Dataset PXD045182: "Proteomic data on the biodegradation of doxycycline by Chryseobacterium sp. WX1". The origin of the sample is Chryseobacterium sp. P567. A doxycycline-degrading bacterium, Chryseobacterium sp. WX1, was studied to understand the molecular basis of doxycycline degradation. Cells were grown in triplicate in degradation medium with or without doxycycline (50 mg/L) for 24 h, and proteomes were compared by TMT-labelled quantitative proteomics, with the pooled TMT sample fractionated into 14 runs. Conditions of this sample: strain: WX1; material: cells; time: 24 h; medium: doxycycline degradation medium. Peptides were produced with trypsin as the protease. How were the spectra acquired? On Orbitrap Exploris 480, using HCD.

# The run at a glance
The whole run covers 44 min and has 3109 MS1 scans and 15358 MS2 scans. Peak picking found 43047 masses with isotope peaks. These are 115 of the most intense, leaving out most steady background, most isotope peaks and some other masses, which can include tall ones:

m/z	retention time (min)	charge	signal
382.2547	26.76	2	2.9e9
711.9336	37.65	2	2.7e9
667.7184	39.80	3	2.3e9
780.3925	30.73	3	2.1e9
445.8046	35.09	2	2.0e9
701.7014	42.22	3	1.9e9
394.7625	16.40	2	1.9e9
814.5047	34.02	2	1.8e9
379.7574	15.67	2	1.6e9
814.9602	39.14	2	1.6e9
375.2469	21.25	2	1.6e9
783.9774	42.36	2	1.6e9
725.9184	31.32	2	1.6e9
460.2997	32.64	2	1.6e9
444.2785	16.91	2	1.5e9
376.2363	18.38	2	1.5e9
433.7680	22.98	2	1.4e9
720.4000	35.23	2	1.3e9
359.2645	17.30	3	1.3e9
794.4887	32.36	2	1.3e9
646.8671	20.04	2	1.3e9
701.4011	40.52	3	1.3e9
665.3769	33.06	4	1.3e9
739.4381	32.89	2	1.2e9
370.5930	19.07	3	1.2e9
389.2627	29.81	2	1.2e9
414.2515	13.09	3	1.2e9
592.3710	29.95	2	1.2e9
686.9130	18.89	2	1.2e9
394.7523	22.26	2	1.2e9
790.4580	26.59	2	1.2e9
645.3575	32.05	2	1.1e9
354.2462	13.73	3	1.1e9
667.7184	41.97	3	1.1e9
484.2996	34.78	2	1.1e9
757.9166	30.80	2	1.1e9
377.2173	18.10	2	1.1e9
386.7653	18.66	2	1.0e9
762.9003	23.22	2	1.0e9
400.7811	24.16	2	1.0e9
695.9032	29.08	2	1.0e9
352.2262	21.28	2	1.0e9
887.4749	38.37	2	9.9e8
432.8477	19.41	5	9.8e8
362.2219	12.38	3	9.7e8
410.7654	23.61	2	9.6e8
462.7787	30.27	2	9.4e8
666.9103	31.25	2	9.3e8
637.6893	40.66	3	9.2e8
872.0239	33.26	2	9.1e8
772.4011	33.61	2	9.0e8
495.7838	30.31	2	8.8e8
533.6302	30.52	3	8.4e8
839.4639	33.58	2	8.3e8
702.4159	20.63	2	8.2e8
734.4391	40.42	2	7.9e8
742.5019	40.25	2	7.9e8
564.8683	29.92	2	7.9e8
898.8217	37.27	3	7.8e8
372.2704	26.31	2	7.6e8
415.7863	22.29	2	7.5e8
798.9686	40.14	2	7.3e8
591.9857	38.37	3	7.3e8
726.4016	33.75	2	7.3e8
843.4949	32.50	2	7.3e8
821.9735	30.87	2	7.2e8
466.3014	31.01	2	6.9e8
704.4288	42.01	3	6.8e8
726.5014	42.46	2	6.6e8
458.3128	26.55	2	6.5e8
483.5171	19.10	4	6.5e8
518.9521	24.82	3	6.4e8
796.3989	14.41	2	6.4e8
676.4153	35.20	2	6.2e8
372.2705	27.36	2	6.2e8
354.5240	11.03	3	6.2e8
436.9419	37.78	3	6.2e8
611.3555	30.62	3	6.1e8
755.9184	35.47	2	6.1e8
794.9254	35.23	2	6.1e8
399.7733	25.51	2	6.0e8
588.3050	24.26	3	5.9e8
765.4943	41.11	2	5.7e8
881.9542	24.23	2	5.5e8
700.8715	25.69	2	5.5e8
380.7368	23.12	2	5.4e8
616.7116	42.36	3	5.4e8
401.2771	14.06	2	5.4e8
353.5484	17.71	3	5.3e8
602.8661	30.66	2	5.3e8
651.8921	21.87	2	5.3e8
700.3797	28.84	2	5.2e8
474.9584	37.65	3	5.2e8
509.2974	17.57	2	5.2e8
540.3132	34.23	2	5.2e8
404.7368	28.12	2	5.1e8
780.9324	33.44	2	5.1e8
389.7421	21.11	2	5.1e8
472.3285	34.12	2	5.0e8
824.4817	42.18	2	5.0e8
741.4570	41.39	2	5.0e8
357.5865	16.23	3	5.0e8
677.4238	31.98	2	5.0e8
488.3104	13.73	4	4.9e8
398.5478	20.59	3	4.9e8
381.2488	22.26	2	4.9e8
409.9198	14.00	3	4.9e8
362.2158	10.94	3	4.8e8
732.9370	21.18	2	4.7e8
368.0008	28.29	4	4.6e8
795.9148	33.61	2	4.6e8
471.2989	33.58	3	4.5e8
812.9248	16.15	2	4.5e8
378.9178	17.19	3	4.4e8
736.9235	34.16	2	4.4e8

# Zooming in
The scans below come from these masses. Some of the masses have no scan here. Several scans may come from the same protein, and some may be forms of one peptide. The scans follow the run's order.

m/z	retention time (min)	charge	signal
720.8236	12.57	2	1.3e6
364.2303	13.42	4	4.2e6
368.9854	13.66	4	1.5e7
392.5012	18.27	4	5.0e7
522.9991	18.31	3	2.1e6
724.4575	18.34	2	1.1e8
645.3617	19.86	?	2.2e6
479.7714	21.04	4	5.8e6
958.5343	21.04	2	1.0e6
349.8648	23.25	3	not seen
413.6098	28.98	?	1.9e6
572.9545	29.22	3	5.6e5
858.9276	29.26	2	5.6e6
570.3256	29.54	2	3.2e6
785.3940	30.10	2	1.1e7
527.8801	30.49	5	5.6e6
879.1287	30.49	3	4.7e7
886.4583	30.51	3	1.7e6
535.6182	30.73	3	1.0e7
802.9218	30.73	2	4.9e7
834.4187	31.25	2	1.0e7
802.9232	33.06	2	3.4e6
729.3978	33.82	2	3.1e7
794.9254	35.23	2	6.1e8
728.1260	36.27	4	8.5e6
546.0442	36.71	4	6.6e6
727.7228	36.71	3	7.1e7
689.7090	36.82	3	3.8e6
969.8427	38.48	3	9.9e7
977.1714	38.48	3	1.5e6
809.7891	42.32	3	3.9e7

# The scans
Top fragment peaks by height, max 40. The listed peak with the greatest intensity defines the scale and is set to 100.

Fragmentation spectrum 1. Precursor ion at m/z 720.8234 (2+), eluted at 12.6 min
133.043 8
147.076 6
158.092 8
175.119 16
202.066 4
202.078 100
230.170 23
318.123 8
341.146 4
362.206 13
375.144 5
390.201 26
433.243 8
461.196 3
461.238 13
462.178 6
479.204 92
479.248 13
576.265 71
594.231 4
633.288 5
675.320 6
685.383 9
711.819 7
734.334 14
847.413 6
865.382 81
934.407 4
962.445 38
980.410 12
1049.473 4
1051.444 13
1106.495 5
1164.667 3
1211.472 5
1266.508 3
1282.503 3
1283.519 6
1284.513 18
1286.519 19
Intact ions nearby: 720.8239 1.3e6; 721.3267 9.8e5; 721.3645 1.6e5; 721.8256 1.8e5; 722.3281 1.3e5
Assigned peaks: y1 +R at 175.119, y4 +SGC(cam) at 479.204, y5 +D at 594.231, y8 +GTI at 865.382, y9 +N(deam) at 980.410, y10 +A at 1051.444, b1 +(tmt)-C(cam) at 390.201, b2 +A at 461.238, b3 +N(deam) at 576.265, b4 +G at 633.288, b5 +T at 734.334, b6 +I at 847.413, b7 +D at 962.445, b8 +S at 1049.473, b9 +G at 1106.495, y1-NH3 at 158.092, y2-NH3 at 318.123, y3-NH3 at 375.144, y4-H2O at 461.196, y4-NH3 at 462.178, a1 at 362.206, a2 at 433.243, prec-H2O++ at 711.819, immonium C(cam) at 133.043, whole tag at 230.170
Top hit: (tmt)-C(cam)AN(deam)GTIDSGC(cam)R (0.99)
From: T9SS type A sorting domain-containing protein (EU348_13505, A0A411DPB7, Chryseobacterium indologenes)

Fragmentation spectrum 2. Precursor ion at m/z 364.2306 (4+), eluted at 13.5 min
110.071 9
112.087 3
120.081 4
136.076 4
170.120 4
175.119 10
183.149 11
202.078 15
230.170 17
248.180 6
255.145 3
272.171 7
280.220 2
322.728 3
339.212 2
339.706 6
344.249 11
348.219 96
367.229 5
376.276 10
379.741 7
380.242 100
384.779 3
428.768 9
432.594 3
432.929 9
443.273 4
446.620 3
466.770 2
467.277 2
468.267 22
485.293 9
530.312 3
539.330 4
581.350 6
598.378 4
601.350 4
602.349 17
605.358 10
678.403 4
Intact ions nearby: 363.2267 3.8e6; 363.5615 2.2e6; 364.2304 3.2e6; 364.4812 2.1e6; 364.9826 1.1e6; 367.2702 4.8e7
Assigned peaks: y1 +R at 175.119, y2 +P at 272.171, y4 +GR at 485.293, y5 +I at 598.378, y6++ +P at 348.219, b2++ +(tmt)-K(tmt)G at 322.728, b3++ +D at 380.242, b4++ +P at 428.768, y2-NH3 at 255.145, y4-NH3 at 468.267, y5-NH3 at 581.350, y6-NH3 at 678.403, y6-NH3++ at 339.706, immonium R-NH3 at 112.087, whole tag at 230.170
Top hit: (tmt)-K(tmt)GDPIGRPR (0.99)
From: Citrate synthase (EG352_17360, A0A1Z3W7E1, Chryseobacterium indologenes)

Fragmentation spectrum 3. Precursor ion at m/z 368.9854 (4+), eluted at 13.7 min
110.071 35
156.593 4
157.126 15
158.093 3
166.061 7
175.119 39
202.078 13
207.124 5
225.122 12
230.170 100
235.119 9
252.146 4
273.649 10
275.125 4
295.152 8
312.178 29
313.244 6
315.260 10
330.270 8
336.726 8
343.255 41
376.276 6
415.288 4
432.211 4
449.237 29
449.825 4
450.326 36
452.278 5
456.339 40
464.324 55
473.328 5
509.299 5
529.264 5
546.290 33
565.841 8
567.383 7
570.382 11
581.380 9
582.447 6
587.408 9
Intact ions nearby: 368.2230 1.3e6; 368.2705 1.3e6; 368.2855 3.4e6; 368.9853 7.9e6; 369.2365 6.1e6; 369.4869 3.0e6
Assigned peaks: y1 +R at 175.119, y2 +H at 312.178, y2++ at 156.593, y3 +H at 449.237, y3++ at 225.122, y4 +P at 546.290, y4++ at 273.649, y5++ +K(tmt) at 452.278, y6++ +N at 509.299, y7++ +L at 565.841, b1 +(tmt)-I at 343.255, b2 +L at 456.339, b3 +N at 570.382, b4++ +K(tmt) at 464.324, b6++ +PH at 581.380, y1-NH3 at 158.093, y2-NH3 at 295.152, y3-NH3 at 432.211, y4-NH3 at 529.264, a1 at 315.260, internal PH-CO at 207.124, internal PH at 235.119, internal HH at 275.125, immonium H at 110.071, whole tag at 230.170
Top hit: (tmt)-ILNK(tmt)PHHR (0.99)
From: Glutamine--tRNA ligase (EU348_03950, A0A411DJ36, Chryseobacterium indologenes)

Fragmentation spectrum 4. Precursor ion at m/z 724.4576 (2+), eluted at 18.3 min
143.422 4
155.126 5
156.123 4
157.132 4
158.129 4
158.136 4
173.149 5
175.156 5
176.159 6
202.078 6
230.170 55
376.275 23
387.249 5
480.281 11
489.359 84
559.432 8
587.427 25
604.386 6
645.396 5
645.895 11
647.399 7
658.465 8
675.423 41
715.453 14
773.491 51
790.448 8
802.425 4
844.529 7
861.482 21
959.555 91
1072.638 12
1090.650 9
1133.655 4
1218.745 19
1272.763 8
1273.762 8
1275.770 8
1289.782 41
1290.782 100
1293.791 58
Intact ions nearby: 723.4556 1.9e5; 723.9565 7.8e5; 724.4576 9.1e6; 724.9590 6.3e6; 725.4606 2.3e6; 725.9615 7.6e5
Assigned peaks: y1 +K(tmt) at 376.275, y2 +L at 489.359, y3 +D at 604.386, y4 +A at 675.423, y5 +D at 790.448, y6 +A at 861.482, b1 +(tmt)-K(tmt) at 587.427, b2 +A at 658.465, b3 +D at 773.491, b4 +A at 844.529, b5 +D at 959.555, b5++ at 480.281, b6 +L at 1072.638, a1 at 559.432, prec-H2O++ at 715.453, whole tag at 230.170
Top hit: (tmt)-K(tmt)ADADLK(tmt) (0.99)
From: OmpH family outer membrane protein (EG352_13220, A0A1Z3W5B4, Chryseobacterium indologenes)

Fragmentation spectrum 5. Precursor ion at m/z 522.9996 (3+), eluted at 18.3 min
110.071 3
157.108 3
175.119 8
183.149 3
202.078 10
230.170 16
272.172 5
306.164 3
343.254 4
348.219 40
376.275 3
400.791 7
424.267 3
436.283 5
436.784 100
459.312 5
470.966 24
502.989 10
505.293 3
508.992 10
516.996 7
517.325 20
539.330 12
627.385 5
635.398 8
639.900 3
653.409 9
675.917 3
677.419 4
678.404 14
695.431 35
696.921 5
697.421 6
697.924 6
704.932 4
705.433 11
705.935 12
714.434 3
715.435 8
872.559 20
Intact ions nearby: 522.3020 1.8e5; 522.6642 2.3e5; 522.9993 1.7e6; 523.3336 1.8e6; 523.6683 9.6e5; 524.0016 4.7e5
Relative to scan 2, this peptide measures about 113.08 Da heavier. The peaks in common include that scan's y1, y2 and y6++. Shifted by that mass, divided by the ion's charge: scan 2's b3++ to 436.784 (b4++ here).
Assigned peaks: y1 +R at 175.119, y2 +P at 272.172, y6 at 695.431, y6++ at 348.219, b1 +(tmt)-L at 343.254, b4 +K(tmt)GD at 872.559, b4++ at 436.784, y1-H2O at 157.108, y6-NH3 at 678.404, b8-NH3++ at 639.900, prec-H2O+++ at 516.996, prec-NH3+++ at 517.325, internal PIGR at 424.267, whole tag at 230.170
Top hit: (tmt)-LK(tmt)GDPIGRPR (0.90)
From: Citrate synthase (EG352_17360, A0A1Z3W7E1, Chryseobacterium indologenes)

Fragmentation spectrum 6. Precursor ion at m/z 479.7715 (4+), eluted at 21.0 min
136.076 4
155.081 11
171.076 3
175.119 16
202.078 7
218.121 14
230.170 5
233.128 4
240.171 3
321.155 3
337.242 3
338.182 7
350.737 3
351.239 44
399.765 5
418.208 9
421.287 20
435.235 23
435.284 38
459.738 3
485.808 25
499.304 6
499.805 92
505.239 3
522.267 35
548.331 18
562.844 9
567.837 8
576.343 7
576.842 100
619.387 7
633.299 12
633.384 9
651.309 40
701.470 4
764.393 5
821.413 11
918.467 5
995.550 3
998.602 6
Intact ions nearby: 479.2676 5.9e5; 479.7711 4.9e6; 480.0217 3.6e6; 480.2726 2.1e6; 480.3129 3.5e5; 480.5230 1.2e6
Assigned peaks: y1 +R at 175.119, y2 +Y at 338.182, y3 +P at 435.235, y3++ at 218.121, y4 +S at 522.267, y5 +E at 651.309, y6 +I at 764.393, y7 +G at 821.413, y8 +P at 918.467, y8++ at 459.738, b2 +(tmt)-K(tmt)N at 701.470, b2++ at 351.239, b3++ +P at 399.765, b4++ +A at 435.284, b5 +E at 998.602, b5++ at 499.805, b6++ +P at 548.331, b7++ +G at 576.842, b8++ +I at 633.384, y2-NH3 at 321.155, y3-NH3 at 418.208, y4-NH3 at 505.239, y5-H2O at 633.299, b7-H2O++ at 567.837, internal PG at 155.081, immonium Y at 136.076, whole tag at 230.170
Top hit: (tmt)-K(tmt)NPAEPGIESPYR (0.99)
From: Glutamine--tRNA ligase (EU348_03950, A0A411DJ36, Chryseobacterium indologenes)

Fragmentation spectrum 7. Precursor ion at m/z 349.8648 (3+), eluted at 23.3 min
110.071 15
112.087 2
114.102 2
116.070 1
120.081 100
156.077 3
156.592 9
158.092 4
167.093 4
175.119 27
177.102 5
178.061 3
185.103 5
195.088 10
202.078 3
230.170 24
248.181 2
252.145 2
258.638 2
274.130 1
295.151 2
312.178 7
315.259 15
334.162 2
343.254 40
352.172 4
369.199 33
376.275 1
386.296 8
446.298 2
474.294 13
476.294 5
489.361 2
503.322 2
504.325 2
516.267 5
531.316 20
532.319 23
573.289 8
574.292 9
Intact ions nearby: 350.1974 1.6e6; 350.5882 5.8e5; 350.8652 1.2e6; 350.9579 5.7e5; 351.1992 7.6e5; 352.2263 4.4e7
Assigned peaks: y1 +R at 175.119, y2 +H at 312.178, y2++ at 156.592, y3 +G at 369.199, y3++ at 185.103, y4 +F at 516.267, y4++ at 258.638, y5 +G at 573.289, b1 +(tmt)-L at 343.254, b2 +M at 474.294, b3 +G at 531.316, y1-NH3 at 158.092, y2-NH3 at 295.151, y3-NH3 at 352.172, a1 at 315.259, a2 at 446.298, a3 at 503.322, internal GH-CO at 167.093, internal GH at 195.088, immonium H at 110.071, immonium R-NH3 at 112.087, immonium F at 120.081, whole tag at 230.170, a3 M+1 at 504.325, b3 M+1 at 532.319, y5 M+1 at 574.292
Top hit: (tmt)-LMGFGHR picked at isotope +1 (0.99)
From: Citrate synthase (EG352_17360, A0A1Z3W7E1, Chryseobacterium indologenes)

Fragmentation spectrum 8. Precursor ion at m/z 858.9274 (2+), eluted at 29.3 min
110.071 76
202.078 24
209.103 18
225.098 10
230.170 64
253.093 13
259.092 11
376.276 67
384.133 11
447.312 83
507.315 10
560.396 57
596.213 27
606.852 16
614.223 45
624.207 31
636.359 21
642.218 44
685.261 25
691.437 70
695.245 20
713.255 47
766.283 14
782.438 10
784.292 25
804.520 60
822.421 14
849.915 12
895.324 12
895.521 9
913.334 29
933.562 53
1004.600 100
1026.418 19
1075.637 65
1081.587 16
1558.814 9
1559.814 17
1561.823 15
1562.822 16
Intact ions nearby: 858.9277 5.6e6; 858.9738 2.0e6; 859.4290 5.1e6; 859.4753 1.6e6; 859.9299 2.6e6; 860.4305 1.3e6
Assigned peaks: y1 +K(tmt) at 376.276, y2 +A at 447.312, y3 +I at 560.396, y4 +M at 691.437, y5 +L at 804.520, y6 +E at 933.562, y7 +A at 1004.600, y8 +A at 1075.637, y9++ +H at 606.852, b2 +EE at 259.092, b5 +MDH at 642.218, b6 +A at 713.255, b7 +A at 784.292, b8 +E at 913.334, b9 +L at 1026.418, b5-H2O at 624.207, b6-H2O at 695.245, b7-H2O at 766.283, b8-H2O at 895.324, a5 at 614.223, a6 at 685.261, prec-H2O++ at 849.915, internal HA at 209.103, internal DH-CO at 225.098, internal DH at 253.093, internal MDH at 384.133, immonium H at 110.071, whole tag at 230.170
Top hit: EEMDHAAELMIAK(tmt) (0.99)
From: Citrate synthase (EG352_17360, A0A1Z3W7E1, Chryseobacterium indologenes)

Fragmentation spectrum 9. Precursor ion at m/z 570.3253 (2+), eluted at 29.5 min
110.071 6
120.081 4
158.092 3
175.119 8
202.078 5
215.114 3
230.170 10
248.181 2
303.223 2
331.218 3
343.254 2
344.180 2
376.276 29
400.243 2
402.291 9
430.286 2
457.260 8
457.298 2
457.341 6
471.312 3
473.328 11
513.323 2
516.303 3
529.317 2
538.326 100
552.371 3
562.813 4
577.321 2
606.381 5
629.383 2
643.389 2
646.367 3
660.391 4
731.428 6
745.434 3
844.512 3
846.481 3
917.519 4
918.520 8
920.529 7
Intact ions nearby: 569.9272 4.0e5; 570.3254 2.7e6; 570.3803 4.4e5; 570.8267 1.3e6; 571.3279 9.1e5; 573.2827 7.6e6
Assigned peaks: y1 +R at 175.119, b1 +(tmt)-T at 331.218, b2 +V at 430.286, b3 +M(ox) at 577.321, y1-NH3 at 158.092, y2-NH3 at 215.114, y6-CH4SO at 646.367, y7-CH4SO at 745.434, b3-CH4SO at 513.323, b4-CH4SO at 660.391, b5-CH4SO at 731.428, b6-CH4SO at 844.512, a1 at 303.223, a2 at 402.291, prec-CH4SO++ at 538.326, immonium F at 120.081, whole tag at 230.170
Top hit: (tmt)-TVM(ox)FALGR (0.55)
From: Citrate synthase (EG352_17360, A0A1Z3W7E1, Chryseobacterium indologenes), if the peptide is right

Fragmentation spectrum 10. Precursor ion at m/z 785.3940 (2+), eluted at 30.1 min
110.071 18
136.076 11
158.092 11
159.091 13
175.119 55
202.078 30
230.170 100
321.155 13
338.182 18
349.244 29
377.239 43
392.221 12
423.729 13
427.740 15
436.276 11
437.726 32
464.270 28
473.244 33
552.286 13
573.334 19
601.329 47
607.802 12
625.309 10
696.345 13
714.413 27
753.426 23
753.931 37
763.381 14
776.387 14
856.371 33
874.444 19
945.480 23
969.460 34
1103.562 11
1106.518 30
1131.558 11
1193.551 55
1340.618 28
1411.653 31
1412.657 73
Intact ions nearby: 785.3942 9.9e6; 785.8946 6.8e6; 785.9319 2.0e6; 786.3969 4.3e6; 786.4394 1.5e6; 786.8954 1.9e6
Assigned peaks: y1 +R at 175.119, y2 +Y at 338.182, y4 +WT at 625.309, y5 +A at 696.345, y6 +C(cam) at 856.371, y7 +L at 969.460, y8 +H at 1106.518, y9 +S at 1193.551, b1 +(tmt)-F at 377.239, b2 +S at 464.270, b3 +H at 601.329, b4 +L at 714.413, b5 +C(cam) at 874.444, b5++ at 437.726, b6 +A at 945.480, b6++ at 473.244, b7 +W at 1131.558, y1-NH3 at 158.092, y2-NH3 at 321.155, b8-H2O++ at 607.802, a1 at 349.244, a2 at 436.276, a3 at 573.334, a7 at 1103.562, prec-H2O++ at 776.387, immonium H at 110.071, immonium Y at 136.076, immonium W at 159.091, whole tag at 230.170
Top hit: (tmt)-FSHLC(cam)AWTYR (0.99)
From: Citrate synthase (EG352_17360, A0A1Z3W7E1, Chryseobacterium indologenes)

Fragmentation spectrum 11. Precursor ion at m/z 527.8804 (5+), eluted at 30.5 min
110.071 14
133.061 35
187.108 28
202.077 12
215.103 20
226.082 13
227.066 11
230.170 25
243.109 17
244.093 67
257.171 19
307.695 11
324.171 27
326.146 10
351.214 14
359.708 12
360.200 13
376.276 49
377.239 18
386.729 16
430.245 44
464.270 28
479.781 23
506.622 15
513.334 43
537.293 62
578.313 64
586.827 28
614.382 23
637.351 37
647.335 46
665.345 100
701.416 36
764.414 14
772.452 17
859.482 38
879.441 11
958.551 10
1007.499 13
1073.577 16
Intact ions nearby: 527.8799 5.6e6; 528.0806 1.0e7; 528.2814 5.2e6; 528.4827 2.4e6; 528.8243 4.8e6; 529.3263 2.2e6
Assigned peaks: y1 +K(tmt) at 376.276, y2 +H at 513.334, y2++ at 257.171, y3 +T at 614.382, y3++ at 307.695, y4 +S at 701.416, y4++ at 351.214, y5 +A at 772.452, y5++ at 386.729, y6 +S at 859.482, y6++ at 430.245, y7 +V at 958.551, y7++ at 479.781, y8 +D at 1073.577, y8++ at 537.293, y9++ +V at 586.827, y10++ +T at 637.351, b1 +(tmt)-F at 377.239, b2 +S at 464.270, b3 +N at 578.313, b4 +S at 665.345, b5 +V at 764.414, b6 +D at 879.441, b7 +Q at 1007.499, b4-H2O at 647.335, internal SV at 187.108, internal VD at 215.103, internal NQ at 243.109, internal DQ at 244.093, internal STH at 326.146, immonium H at 110.071, whole tag at 230.170
Top hit: (tmt)-FSNSVDQINQTVDVSASTHK(tmt) (0.99)
From: Gliding motility protein GldL (gldL, A0A1Z3W8F2, Chryseobacterium indologenes)

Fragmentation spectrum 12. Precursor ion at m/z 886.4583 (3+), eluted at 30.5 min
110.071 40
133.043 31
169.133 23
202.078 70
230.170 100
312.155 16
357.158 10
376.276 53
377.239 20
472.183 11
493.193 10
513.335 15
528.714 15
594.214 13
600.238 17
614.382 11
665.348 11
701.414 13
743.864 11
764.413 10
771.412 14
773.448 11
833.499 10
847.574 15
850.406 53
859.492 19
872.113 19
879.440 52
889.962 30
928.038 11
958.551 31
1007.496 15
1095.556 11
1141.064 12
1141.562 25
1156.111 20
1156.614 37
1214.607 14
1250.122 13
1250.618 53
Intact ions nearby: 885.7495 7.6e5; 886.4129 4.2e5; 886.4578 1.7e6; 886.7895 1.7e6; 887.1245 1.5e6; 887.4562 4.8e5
Compared with scan 11, the neutral mass is about 21.99 Da heavier. The peaks in common include that scan's b5, b6, b7, y1, y2, y3, y4 and y7. Moved by the same mass: that scan's y8 to 1095.556.
Assigned peaks: y1 +K(tmt) at 376.276, y2 +H at 513.335, y3 +T at 614.382, y4 +S at 701.414, y7 +VSA at 958.551, y8 +D(na) at 1095.556, y14++ at 889.962, y19++ at 1141.064, b1 +(tmt)-F at 377.239, b4 +SNS at 665.348, b5 +V at 764.413, b6 +D at 879.440, b7 +Q at 1007.496, immonium H at 110.071, whole tag at 230.170, y19++ M+1 at 1141.562
Top hit: (tmt)-FSNSVDQINQTVDVSASTHK(tmt) plus a sodium ion in place of a proton (+21.982 Da), site not determined (0.90)
From: Gliding motility protein GldL (gldL, A0A1Z3W8F2, Chryseobacterium indologenes)

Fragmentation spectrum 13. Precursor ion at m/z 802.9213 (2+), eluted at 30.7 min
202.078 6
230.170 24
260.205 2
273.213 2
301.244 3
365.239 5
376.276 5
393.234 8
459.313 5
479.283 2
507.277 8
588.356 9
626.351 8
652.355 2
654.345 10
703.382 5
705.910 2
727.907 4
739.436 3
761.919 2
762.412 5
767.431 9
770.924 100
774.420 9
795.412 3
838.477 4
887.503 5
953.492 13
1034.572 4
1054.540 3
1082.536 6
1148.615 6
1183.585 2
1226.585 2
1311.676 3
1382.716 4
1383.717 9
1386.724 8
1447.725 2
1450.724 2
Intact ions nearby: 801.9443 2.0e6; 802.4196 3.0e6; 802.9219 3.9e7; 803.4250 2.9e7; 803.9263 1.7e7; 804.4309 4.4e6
Assigned peaks: y1 +K(tmt) at 376.276, y3 +EM(ox) at 652.355, b1 +(tmt)-Y at 393.234, b2 +N at 507.277, b3 +F at 654.345, b4 +I at 767.431, b6 +AD at 953.492, b7 +E at 1082.536, y2-CH4SO at 459.313, y3-CH4SO at 588.356, y4-CH4SO at 703.382, y5-CH4SO at 774.420, y6-CH4SO at 887.503, y7-CH4SO at 1034.572, y8-CH4SO at 1148.615, a1 at 365.239, a2 at 479.283, a3 at 626.351, a4 at 739.436, a7 at 1054.540, prec-CH4SO++ at 770.924, whole tag at 230.170
Top hit: (tmt)-YNFIADEM(ox)K(tmt) (0.95)
From: Citrate synthase (EG352_17360, A0A1Z3W7E1, Chryseobacterium indologenes)

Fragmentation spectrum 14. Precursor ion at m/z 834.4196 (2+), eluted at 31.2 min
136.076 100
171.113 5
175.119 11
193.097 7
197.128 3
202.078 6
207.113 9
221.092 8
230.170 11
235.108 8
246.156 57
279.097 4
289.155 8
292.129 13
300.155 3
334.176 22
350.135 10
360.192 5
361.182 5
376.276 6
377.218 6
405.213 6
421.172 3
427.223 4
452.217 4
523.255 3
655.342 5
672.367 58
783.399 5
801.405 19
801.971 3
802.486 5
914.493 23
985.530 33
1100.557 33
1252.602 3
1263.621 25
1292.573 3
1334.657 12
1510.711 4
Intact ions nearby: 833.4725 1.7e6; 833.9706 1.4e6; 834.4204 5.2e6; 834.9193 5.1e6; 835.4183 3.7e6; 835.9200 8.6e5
Assigned peaks: y1 +R at 175.119, y2 +A at 246.156, y3 +D at 361.182, y6 +PTI at 672.367, y7 +E at 801.405, y8 +L at 914.493, y9 +A at 985.530, y10 +D at 1100.557, y11 +Y at 1263.621, y12 +A at 1334.657, b2 +LG at 171.113, b3 +Y at 334.176, b4 +A at 405.213, y6-NH3 at 655.342, y7-H2O at 783.399, a4 at 377.218, internal GY-CO at 193.097, internal YA-CO at 207.113, internal GY at 221.092, internal YA at 235.108, internal YD at 279.097, internal GYA at 292.129, internal DAL at 300.155, internal AYD at 350.135, internal AYDA at 421.172, immonium Y at 136.076
Top hit: LGYAYDALEPTIDAR (0.99)
From: Superoxide dismutase (EU348_17635, A0A411DRE6, Chryseobacterium indologenes)

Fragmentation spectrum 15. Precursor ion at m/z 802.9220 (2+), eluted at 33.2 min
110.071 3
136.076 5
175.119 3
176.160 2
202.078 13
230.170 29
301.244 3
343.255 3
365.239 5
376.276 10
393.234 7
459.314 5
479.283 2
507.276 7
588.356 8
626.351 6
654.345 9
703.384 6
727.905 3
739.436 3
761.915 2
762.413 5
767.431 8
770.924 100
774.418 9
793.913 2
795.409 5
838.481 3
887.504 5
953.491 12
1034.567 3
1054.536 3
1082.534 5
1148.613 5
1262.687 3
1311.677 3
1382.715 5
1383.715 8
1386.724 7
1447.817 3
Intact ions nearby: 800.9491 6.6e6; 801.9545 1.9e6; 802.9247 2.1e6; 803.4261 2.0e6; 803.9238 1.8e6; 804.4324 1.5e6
Same precursor as scan 13, but 3 min later. The peaks in common include scan 13's b1, b2, b3, b4, b6, b7 and y1.
Assigned peaks: y1 +K(tmt) at 376.276, b1 +(tmt)-Y at 393.234, b2 +N at 507.276, b3 +F at 654.345, b4 +I at 767.431, b6 +AD at 953.491, b7 +E at 1082.534, y2-CH4SO at 459.314, y3-CH4SO at 588.356, y4-CH4SO at 703.384, y5-CH4SO at 774.418, y6-CH4SO at 887.504, y7-CH4SO at 1034.567, y8-CH4SO at 1148.613, a1 at 365.239, a2 at 479.283, a3 at 626.351, a4 at 739.436, a7 at 1054.536, prec-CH4SO++ at 770.924, prec-H2O++ at 793.913, immonium Y at 136.076, whole tag at 230.170
Top hit: (tmt)-YNFIADEM(ox)K(tmt) (0.95)
From: Citrate synthase (EG352_17360, A0A1Z3W7E1, Chryseobacterium indologenes)

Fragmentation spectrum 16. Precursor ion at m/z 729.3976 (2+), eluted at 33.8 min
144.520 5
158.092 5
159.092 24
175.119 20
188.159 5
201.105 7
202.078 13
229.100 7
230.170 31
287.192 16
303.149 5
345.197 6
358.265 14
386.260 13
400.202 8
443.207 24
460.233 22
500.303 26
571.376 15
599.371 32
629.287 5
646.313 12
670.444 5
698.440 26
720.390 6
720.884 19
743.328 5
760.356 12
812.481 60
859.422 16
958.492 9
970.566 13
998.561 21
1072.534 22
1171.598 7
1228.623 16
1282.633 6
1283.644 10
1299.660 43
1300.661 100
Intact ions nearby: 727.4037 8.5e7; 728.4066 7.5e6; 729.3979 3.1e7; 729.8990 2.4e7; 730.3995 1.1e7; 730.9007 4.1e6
Assigned peaks: y1 +R at 175.119, y4 +PMG at 460.233, y5 +W at 646.313, y6 +N at 760.356, y7 +V at 859.422, y8 +V at 958.492, y9 +N at 1072.534, y10 +V at 1171.598, b1 +(tmt)-G at 287.192, b2 +V at 386.260, b3 +N at 500.303, b4 +V at 599.371, b5 +V at 698.440, b6 +N at 812.481, b7 +W at 998.561, y1-NH3 at 158.092, y4-NH3 at 443.207, y5-NH3 at 629.287, y6-NH3 at 743.328, a2 at 358.265, a4 at 571.376, a5 at 670.444, a7 at 970.566, prec-H2O++ at 720.390, prec-NH3++ at 720.884, internal PM-CO at 201.105, internal PM at 229.100, immonium W at 159.092, whole tag at 230.170
Top hit: (tmt)-GVNVVNWPMGR (0.99)
From: Polyprenol monophosphomannose synthase (EG352_16220, A0A3G5YWB6, Chryseobacterium indologenes)

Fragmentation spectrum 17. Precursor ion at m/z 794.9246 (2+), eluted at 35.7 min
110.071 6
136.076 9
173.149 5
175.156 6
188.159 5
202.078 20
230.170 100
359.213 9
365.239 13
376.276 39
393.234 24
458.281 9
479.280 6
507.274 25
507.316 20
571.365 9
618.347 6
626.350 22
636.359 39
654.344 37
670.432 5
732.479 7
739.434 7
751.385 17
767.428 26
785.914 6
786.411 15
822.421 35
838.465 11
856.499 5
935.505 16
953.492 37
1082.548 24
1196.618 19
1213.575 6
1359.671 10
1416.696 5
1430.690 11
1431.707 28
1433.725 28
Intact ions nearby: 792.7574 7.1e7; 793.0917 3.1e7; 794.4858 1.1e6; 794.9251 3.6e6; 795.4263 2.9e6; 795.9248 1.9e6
Compared with scan 13, the neutral mass is about 15.99 Da lighter. Recurring here: scan 13's b1, b2, b3, b4, b6 and y1. Shifted by that mass: that scan's y3 to 636.359.
Assigned peaks: y1 +K(tmt) at 376.276, y2 +M at 507.316, y3 +E at 636.359, y4 +D at 751.385, y5 +A at 822.421, y6 +I at 935.505, y8 +NF at 1196.618, b1 +(tmt)-Y at 393.234, b2 +N at 507.274, b3 +F at 654.344, b4 +I at 767.428, b5 +A at 838.465, b6 +D at 953.492, b8 +EM at 1213.575, y3-H2O at 618.347, a1 at 365.239, a2 at 479.280, a3 at 626.350, a4 at 739.434, prec-H2O++ at 785.914, prec-NH3++ at 786.411, immonium Y at 136.076, whole tag at 230.170
Top hit: (tmt)-YNFIADEMK(tmt) (0.99)
From: Citrate synthase (EG352_17360, A0A1Z3W7E1, Chryseobacterium indologenes)

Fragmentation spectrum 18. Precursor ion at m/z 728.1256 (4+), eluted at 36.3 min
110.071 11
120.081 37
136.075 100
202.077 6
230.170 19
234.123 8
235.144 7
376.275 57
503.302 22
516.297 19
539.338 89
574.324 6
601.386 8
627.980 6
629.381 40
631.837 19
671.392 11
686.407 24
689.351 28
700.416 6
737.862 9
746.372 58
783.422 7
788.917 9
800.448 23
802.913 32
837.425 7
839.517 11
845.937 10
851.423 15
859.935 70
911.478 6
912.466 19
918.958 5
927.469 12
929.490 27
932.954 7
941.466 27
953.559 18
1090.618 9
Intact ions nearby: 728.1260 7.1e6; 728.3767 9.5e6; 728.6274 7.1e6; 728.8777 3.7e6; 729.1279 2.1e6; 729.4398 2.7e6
Assigned peaks: y1 +K(tmt) at 376.275, y2 +Y at 539.338, y3 +F at 686.407, y4 +N at 800.448, y5 +E at 929.490, b3 +(tmt)-TQG at 516.297, b4 +L at 629.381, b6 +PL at 839.517, b7 +N at 953.559, b8 +H at 1090.618, b9++ +G at 574.324, b10++ +D at 631.837, b11++ +N(deam) at 689.351, b12++ +N at 746.372, b13++ +L at 802.913, b14++ +N at 859.935, b15++ +Y at 941.466, y4-NH3 at 783.422, y5-H2O at 911.478, y5-NH3 at 912.466, b12-NH3++ at 737.862, b14-NH3++ at 851.423, b15-NH3++ at 932.954, a4 at 601.386, immonium H at 110.071, immonium F at 120.081, immonium Y at 136.075, whole tag at 230.170
Top hit: (tmt)-TQGLPLNHGDN(deam)NLNYVENFYK(tmt) (0.90) or (tmt)-TQGLPLNHGDNN(deam)LNYVENFYK(tmt) (0.10)
The doubt is over which residue is modified.
From: Citrate synthase (EG352_17360, A0A1Z3W7E1, Chryseobacterium indologenes)

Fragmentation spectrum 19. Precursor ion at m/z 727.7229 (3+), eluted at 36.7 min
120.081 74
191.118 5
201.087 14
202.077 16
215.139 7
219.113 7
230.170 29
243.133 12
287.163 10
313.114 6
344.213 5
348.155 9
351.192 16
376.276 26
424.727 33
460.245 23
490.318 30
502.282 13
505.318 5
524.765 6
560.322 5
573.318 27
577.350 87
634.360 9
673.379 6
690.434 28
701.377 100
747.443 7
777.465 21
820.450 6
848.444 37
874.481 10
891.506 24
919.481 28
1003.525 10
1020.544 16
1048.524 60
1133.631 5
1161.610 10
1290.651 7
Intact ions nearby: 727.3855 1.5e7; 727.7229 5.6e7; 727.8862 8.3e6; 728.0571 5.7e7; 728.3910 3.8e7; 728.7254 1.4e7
Assigned peaks: y1 +K(tmt) at 376.276, y2 +N at 490.318, y3 +S at 577.350, y4 +L at 690.434, y5 +S at 777.465, y6 +N at 891.506, y7 +E at 1020.544, y8 +L at 1133.631, b1 +(tmt)-N at 344.213, b3 +TG at 502.282, b4 +A at 573.318, b5 +Q at 701.377, b6 +F at 848.444, b7 +A at 919.481, b8 +E at 1048.524, b9 +L at 1161.610, b10 +E at 1290.651, y3-NH3 at 560.322, y6-NH3 at 874.481, y7-NH3 at 1003.525, a5 at 673.379, a6 at 820.450, internal FA-CO at 191.118, internal AE at 201.087, internal EL-CO at 215.139, internal FA at 219.113, internal EL at 243.133, internal FAE at 348.155, immonium F at 120.081, whole tag at 230.170
Top hit: (tmt)-NTGAQFAELENSLSNK(tmt) (0.99)
From: Gliding motility protein GldL (gldL, A0A1Z3W8F2, Chryseobacterium indologenes)

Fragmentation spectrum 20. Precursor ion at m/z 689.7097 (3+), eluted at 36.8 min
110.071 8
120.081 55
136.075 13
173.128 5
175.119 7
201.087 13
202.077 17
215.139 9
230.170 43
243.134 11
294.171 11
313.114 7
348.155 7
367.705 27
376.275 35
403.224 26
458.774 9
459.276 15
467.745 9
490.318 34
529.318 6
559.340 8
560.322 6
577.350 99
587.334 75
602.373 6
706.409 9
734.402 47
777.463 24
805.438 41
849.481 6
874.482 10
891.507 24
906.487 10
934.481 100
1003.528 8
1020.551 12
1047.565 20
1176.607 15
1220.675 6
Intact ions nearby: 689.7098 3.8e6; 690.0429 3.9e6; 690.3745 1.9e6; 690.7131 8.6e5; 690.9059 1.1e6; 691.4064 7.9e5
Relative to scan 19, this peptide measures about 114.04 Da lighter. The peaks in common include scan 19's y1, y2, y3, y5, y6 and y7. Moved by the same mass: scan 19's b4 to 459.276 (b3 here), b5 to 587.334 (b4 here), b6 to 734.402 (b5 here), b7 to 805.438 (b6 here), b8 to 934.481 (b7 here).
Assigned peaks: y1 +K(tmt) at 376.275, y2 +N at 490.318, y3 +S at 577.350, y5 +SL at 777.463, y6 +N at 891.507, y7 +E at 1020.551, b3 +(tmt)-TGA at 459.276, b4 +Q at 587.334, b5 +F at 734.402, b6 +A at 805.438, b7 +E at 934.481, b8 +L at 1047.565, b9 +E at 1176.607, y3-H2O at 559.340, y3-NH3 at 560.322, y6-NH3 at 874.482, y7-NH3 at 1003.528, a5 at 706.409, a7 at 906.487, internal AE at 201.087, internal EL-CO at 215.139, internal EL at 243.134, internal FAE at 348.155, immonium F at 120.081, whole tag at 230.170
Top hit: (tmt)-TGAQFAELENSLSNK(tmt) (0.99)
From: Gliding motility protein GldL (gldL, A0A1Z3W8F2, Chryseobacterium indologenes)

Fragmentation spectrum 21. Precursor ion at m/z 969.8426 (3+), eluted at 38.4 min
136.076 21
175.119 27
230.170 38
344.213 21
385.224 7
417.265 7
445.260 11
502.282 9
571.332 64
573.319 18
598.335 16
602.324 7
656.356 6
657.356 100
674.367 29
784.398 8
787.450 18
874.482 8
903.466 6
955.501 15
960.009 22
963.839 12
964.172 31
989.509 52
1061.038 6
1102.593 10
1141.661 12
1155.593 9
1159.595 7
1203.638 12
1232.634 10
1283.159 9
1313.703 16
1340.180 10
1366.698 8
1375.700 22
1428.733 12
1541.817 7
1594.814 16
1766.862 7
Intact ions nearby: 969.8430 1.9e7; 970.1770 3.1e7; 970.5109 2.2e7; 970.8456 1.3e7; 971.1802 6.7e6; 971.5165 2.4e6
Assigned peaks: y1 +R at 175.119, y4 +LFY at 598.335, y6 +GE at 784.398, y7 +K(tmt) at 1141.661, y7++ at 571.332, y9 +GD at 1313.703, y9++ at 657.356, y10 +D at 1428.733, y11 +L at 1541.817, y13++ +TY at 903.466, y14++ +I at 960.009, y16++ +SD at 1061.038, b1 +(tmt)-N at 344.213, b2 +T at 445.260, b3 +G at 502.282, b4 +A at 573.319, b5 +T at 674.367, b6 +I at 787.450, b7 +S at 874.482, b8 +D at 989.509, b9 +I at 1102.593, b10 +T at 1203.638, b11 +Y at 1366.698, b13 +LD at 1594.814, b15 +GD at 1766.862, b18++ +K(tmt)GE at 1155.593, y18-NH3++ at 1159.595, b5-H2O at 656.356, a2 at 417.265, prec-H2O+++ at 963.839, prec-NH3+++ at 964.172, immonium Y at 136.076, whole tag at 230.170
Top hit: (tmt)-NTGATISDITYLDGDK(tmt)GELFYR (0.50) or (tmt)-NTGATLSDITYLDGDK(tmt)GELFYR (0.50)
Leucine and isoleucine cannot be told apart here.
From: Citrate synthase (EG352_17360, A0A1Z3W7E1, Chryseobacterium indologenes)

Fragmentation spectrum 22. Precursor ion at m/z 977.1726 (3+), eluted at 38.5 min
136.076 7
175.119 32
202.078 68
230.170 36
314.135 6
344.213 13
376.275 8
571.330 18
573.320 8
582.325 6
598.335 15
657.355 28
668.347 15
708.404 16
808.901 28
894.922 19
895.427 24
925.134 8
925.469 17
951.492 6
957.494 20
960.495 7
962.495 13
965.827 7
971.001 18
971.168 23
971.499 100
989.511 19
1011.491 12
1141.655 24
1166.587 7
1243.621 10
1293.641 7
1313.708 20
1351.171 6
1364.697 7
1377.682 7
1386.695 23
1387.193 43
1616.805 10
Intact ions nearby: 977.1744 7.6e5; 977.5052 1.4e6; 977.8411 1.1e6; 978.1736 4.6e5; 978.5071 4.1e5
Assigned peaks: y1 +R at 175.119, y4 +LFY at 598.335, y7 +K(tmt)GE at 1141.655, y7++ at 571.330, y9 +GD at 1313.708, y9++ at 657.355, y21++ at 1293.641, b1 +(tmt)-N at 344.213, b4 +TGA at 573.320, b8 at 1011.491, b13 at 1616.805, b18++ at 1166.587, y14-NH3++ at 951.492, prec-H2O+++ at 971.168, prec-NH3+++ at 971.499, immonium Y at 136.076, whole tag at 230.170
Top hit: (tmt)-NTGATISDITYLDGDK(tmt)GELFYR plus a sodium ion in place of a proton (+21.982 Da), site not determined (0.20) or (tmt)-NTGATLSDITYLDGDK(tmt)GELFYR and a sodium ion in place of a proton (+21.982 Da), position not fixed by the fragments (0.20)
Leucine and isoleucine cannot be told apart here.
From: Citrate synthase (EG352_17360, A0A1Z3W7E1, Chryseobacterium indologenes), if the peptide is right

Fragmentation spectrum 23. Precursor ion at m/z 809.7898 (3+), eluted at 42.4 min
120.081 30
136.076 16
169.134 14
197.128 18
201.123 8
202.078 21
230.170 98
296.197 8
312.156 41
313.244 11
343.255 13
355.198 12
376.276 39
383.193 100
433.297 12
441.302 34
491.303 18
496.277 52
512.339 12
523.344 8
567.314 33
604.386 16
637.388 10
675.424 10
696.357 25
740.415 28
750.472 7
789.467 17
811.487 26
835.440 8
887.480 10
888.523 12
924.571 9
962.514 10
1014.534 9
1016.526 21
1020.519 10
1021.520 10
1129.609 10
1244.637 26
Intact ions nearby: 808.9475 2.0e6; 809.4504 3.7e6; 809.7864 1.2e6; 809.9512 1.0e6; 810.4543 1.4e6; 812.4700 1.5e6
Assigned peaks: y1 +K(tmt) at 376.276, y2 +D at 491.303, y3 +L at 604.386, y4 +A at 675.424, y5 +N at 789.467, b1 +(tmt)-L at 343.255, b5 at 740.415, b6 +F at 887.480, b7 +E at 1016.526, b8 +I at 1129.609, b9 +D at 1244.637, internal PVV at 296.197, internal DPV at 312.156, immonium F at 120.081, whole tag at 230.170
Top hit: (tmt)-LPNADFEIDPVVVNALDK(tmt) (0.99)
From: Citrate synthase (EG352_17360, A0A1Z3W7E1, Chryseobacterium indologenes)

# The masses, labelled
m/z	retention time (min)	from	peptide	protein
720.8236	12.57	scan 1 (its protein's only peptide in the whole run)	(tmt)-C(cam)AN(deam)GTIDSGC(cam)R	T9SS type A sorting domain-containing protein (A0A411DPB7) (rests on one peptide)
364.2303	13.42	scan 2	(tmt)-K(tmt)GDPIGRPR	Citrate synthase (A0A1Z3W7E1)
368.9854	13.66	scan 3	(tmt)-ILNK(tmt)PHHR	Glutamine--tRNA ligase (A0A411DJ36)
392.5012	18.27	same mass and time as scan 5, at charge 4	(tmt)-LK(tmt)GDPIGRPR	Citrate synthase (A0A1Z3W7E1)
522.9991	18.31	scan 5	(tmt)-LK(tmt)GDPIGRPR	Citrate synthase (A0A1Z3W7E1)
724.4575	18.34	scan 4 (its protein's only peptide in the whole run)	(tmt)-K(tmt)ADADLK(tmt)	OmpH family outer membrane protein (A0A1Z3W5B4) (rests on one peptide)
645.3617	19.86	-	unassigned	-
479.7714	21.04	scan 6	(tmt)-K(tmt)NPAEPGIESPYR	Glutamine--tRNA ligase (A0A411DJ36)
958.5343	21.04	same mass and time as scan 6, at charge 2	(tmt)-K(tmt)NPAEPGIESPYR	Glutamine--tRNA ligase (A0A411DJ36)
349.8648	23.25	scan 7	(tmt)-LMGFGHR picked at isotope +1	Citrate synthase (A0A1Z3W7E1)
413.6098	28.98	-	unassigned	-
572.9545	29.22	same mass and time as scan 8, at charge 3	EEMDHAAELMIAK(tmt)	Citrate synthase (A0A1Z3W7E1)
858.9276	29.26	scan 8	EEMDHAAELMIAK(tmt)	Citrate synthase (A0A1Z3W7E1)
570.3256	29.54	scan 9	(tmt)-TVM(ox)FALGR (uncertain)	Citrate synthase (A0A1Z3W7E1), if the peptide is right
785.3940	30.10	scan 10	(tmt)-FSHLC(cam)AWTYR	Citrate synthase (A0A1Z3W7E1)
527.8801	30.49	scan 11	(tmt)-FSNSVDQINQTVDVSASTHK(tmt)	gldL
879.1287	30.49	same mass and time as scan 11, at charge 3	(tmt)-FSNSVDQINQTVDVSASTHK(tmt)	gldL
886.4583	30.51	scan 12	(tmt)-FSNSVDQINQTVDVSASTHK(tmt) with a sodium ion in place of a proton (+21.982 Da) (unlocalised)	gldL
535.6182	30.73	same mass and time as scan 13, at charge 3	(tmt)-YNFIADEM(ox)K(tmt)	Citrate synthase (A0A1Z3W7E1)
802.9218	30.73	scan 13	(tmt)-YNFIADEM(ox)K(tmt)	Citrate synthase (A0A1Z3W7E1)
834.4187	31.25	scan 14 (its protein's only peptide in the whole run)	LGYAYDALEPTIDAR	Superoxide dismutase (A0A411DRE6) (rests on one peptide)
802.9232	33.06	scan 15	(tmt)-YNFIADEM(ox)K(tmt)	Citrate synthase (A0A1Z3W7E1)
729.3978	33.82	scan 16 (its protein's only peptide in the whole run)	(tmt)-GVNVVNWPMGR	Polyprenol monophosphomannose synthase (A0A3G5YWB6) (rests on one peptide)
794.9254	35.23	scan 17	(tmt)-YNFIADEMK(tmt)	Citrate synthase (A0A1Z3W7E1)
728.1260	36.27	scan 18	(tmt)-TQGLPLNHGDN(deam)NLNYVENFYK(tmt) (site uncertain)	Citrate synthase (A0A1Z3W7E1)
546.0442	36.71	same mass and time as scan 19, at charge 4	(tmt)-NTGAQFAELENSLSNK(tmt)	gldL
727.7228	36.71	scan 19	(tmt)-NTGAQFAELENSLSNK(tmt)	gldL
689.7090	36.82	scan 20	(tmt)-TGAQFAELENSLSNK(tmt)	gldL
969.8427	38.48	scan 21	(tmt)-NTGATISDITYLDGDK(tmt)GELFYR (I or L uncertain)	Citrate synthase (A0A1Z3W7E1)
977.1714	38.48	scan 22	(tmt)-NTGATISDITYLDGDK(tmt)GELFYR plus a sodium ion in place of a proton (+21.982 Da), site not determined (only a guess)	Citrate synthase (A0A1Z3W7E1), if the peptide is right
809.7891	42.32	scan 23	(tmt)-LPNADFEIDPVVVNALDK(tmt)	Citrate synthase (A0A1Z3W7E1)

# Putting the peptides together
- Scans 2, 5, 7, 8, 10, 13, 15, 17, 18, 21 and 23: 9 peptides of Citrate synthase (EG352_17360, A0A1Z3W7E1, Chryseobacterium indologenes). These scans cover residues 49-70, 111-119, 156-178, 180-200, 205-222, 302-308 and 402-411 of its 428 residues. Scans 9 and 22 may belong here too.
- Scans 3 and 6: 2 peptides of Glutamine--tRNA ligase (EU348_03950, A0A411DJ36, Chryseobacterium indologenes). These scans cover residues 134-146 and 193-200 of its 557 residues.
- Scans 11, 12, 19 and 20: 3 peptides of Gliding motility protein GldL (gldL, A0A1Z3W8F2, Chryseobacterium indologenes). These scans cover residues 94-109 and 134-153 of its 230 residues.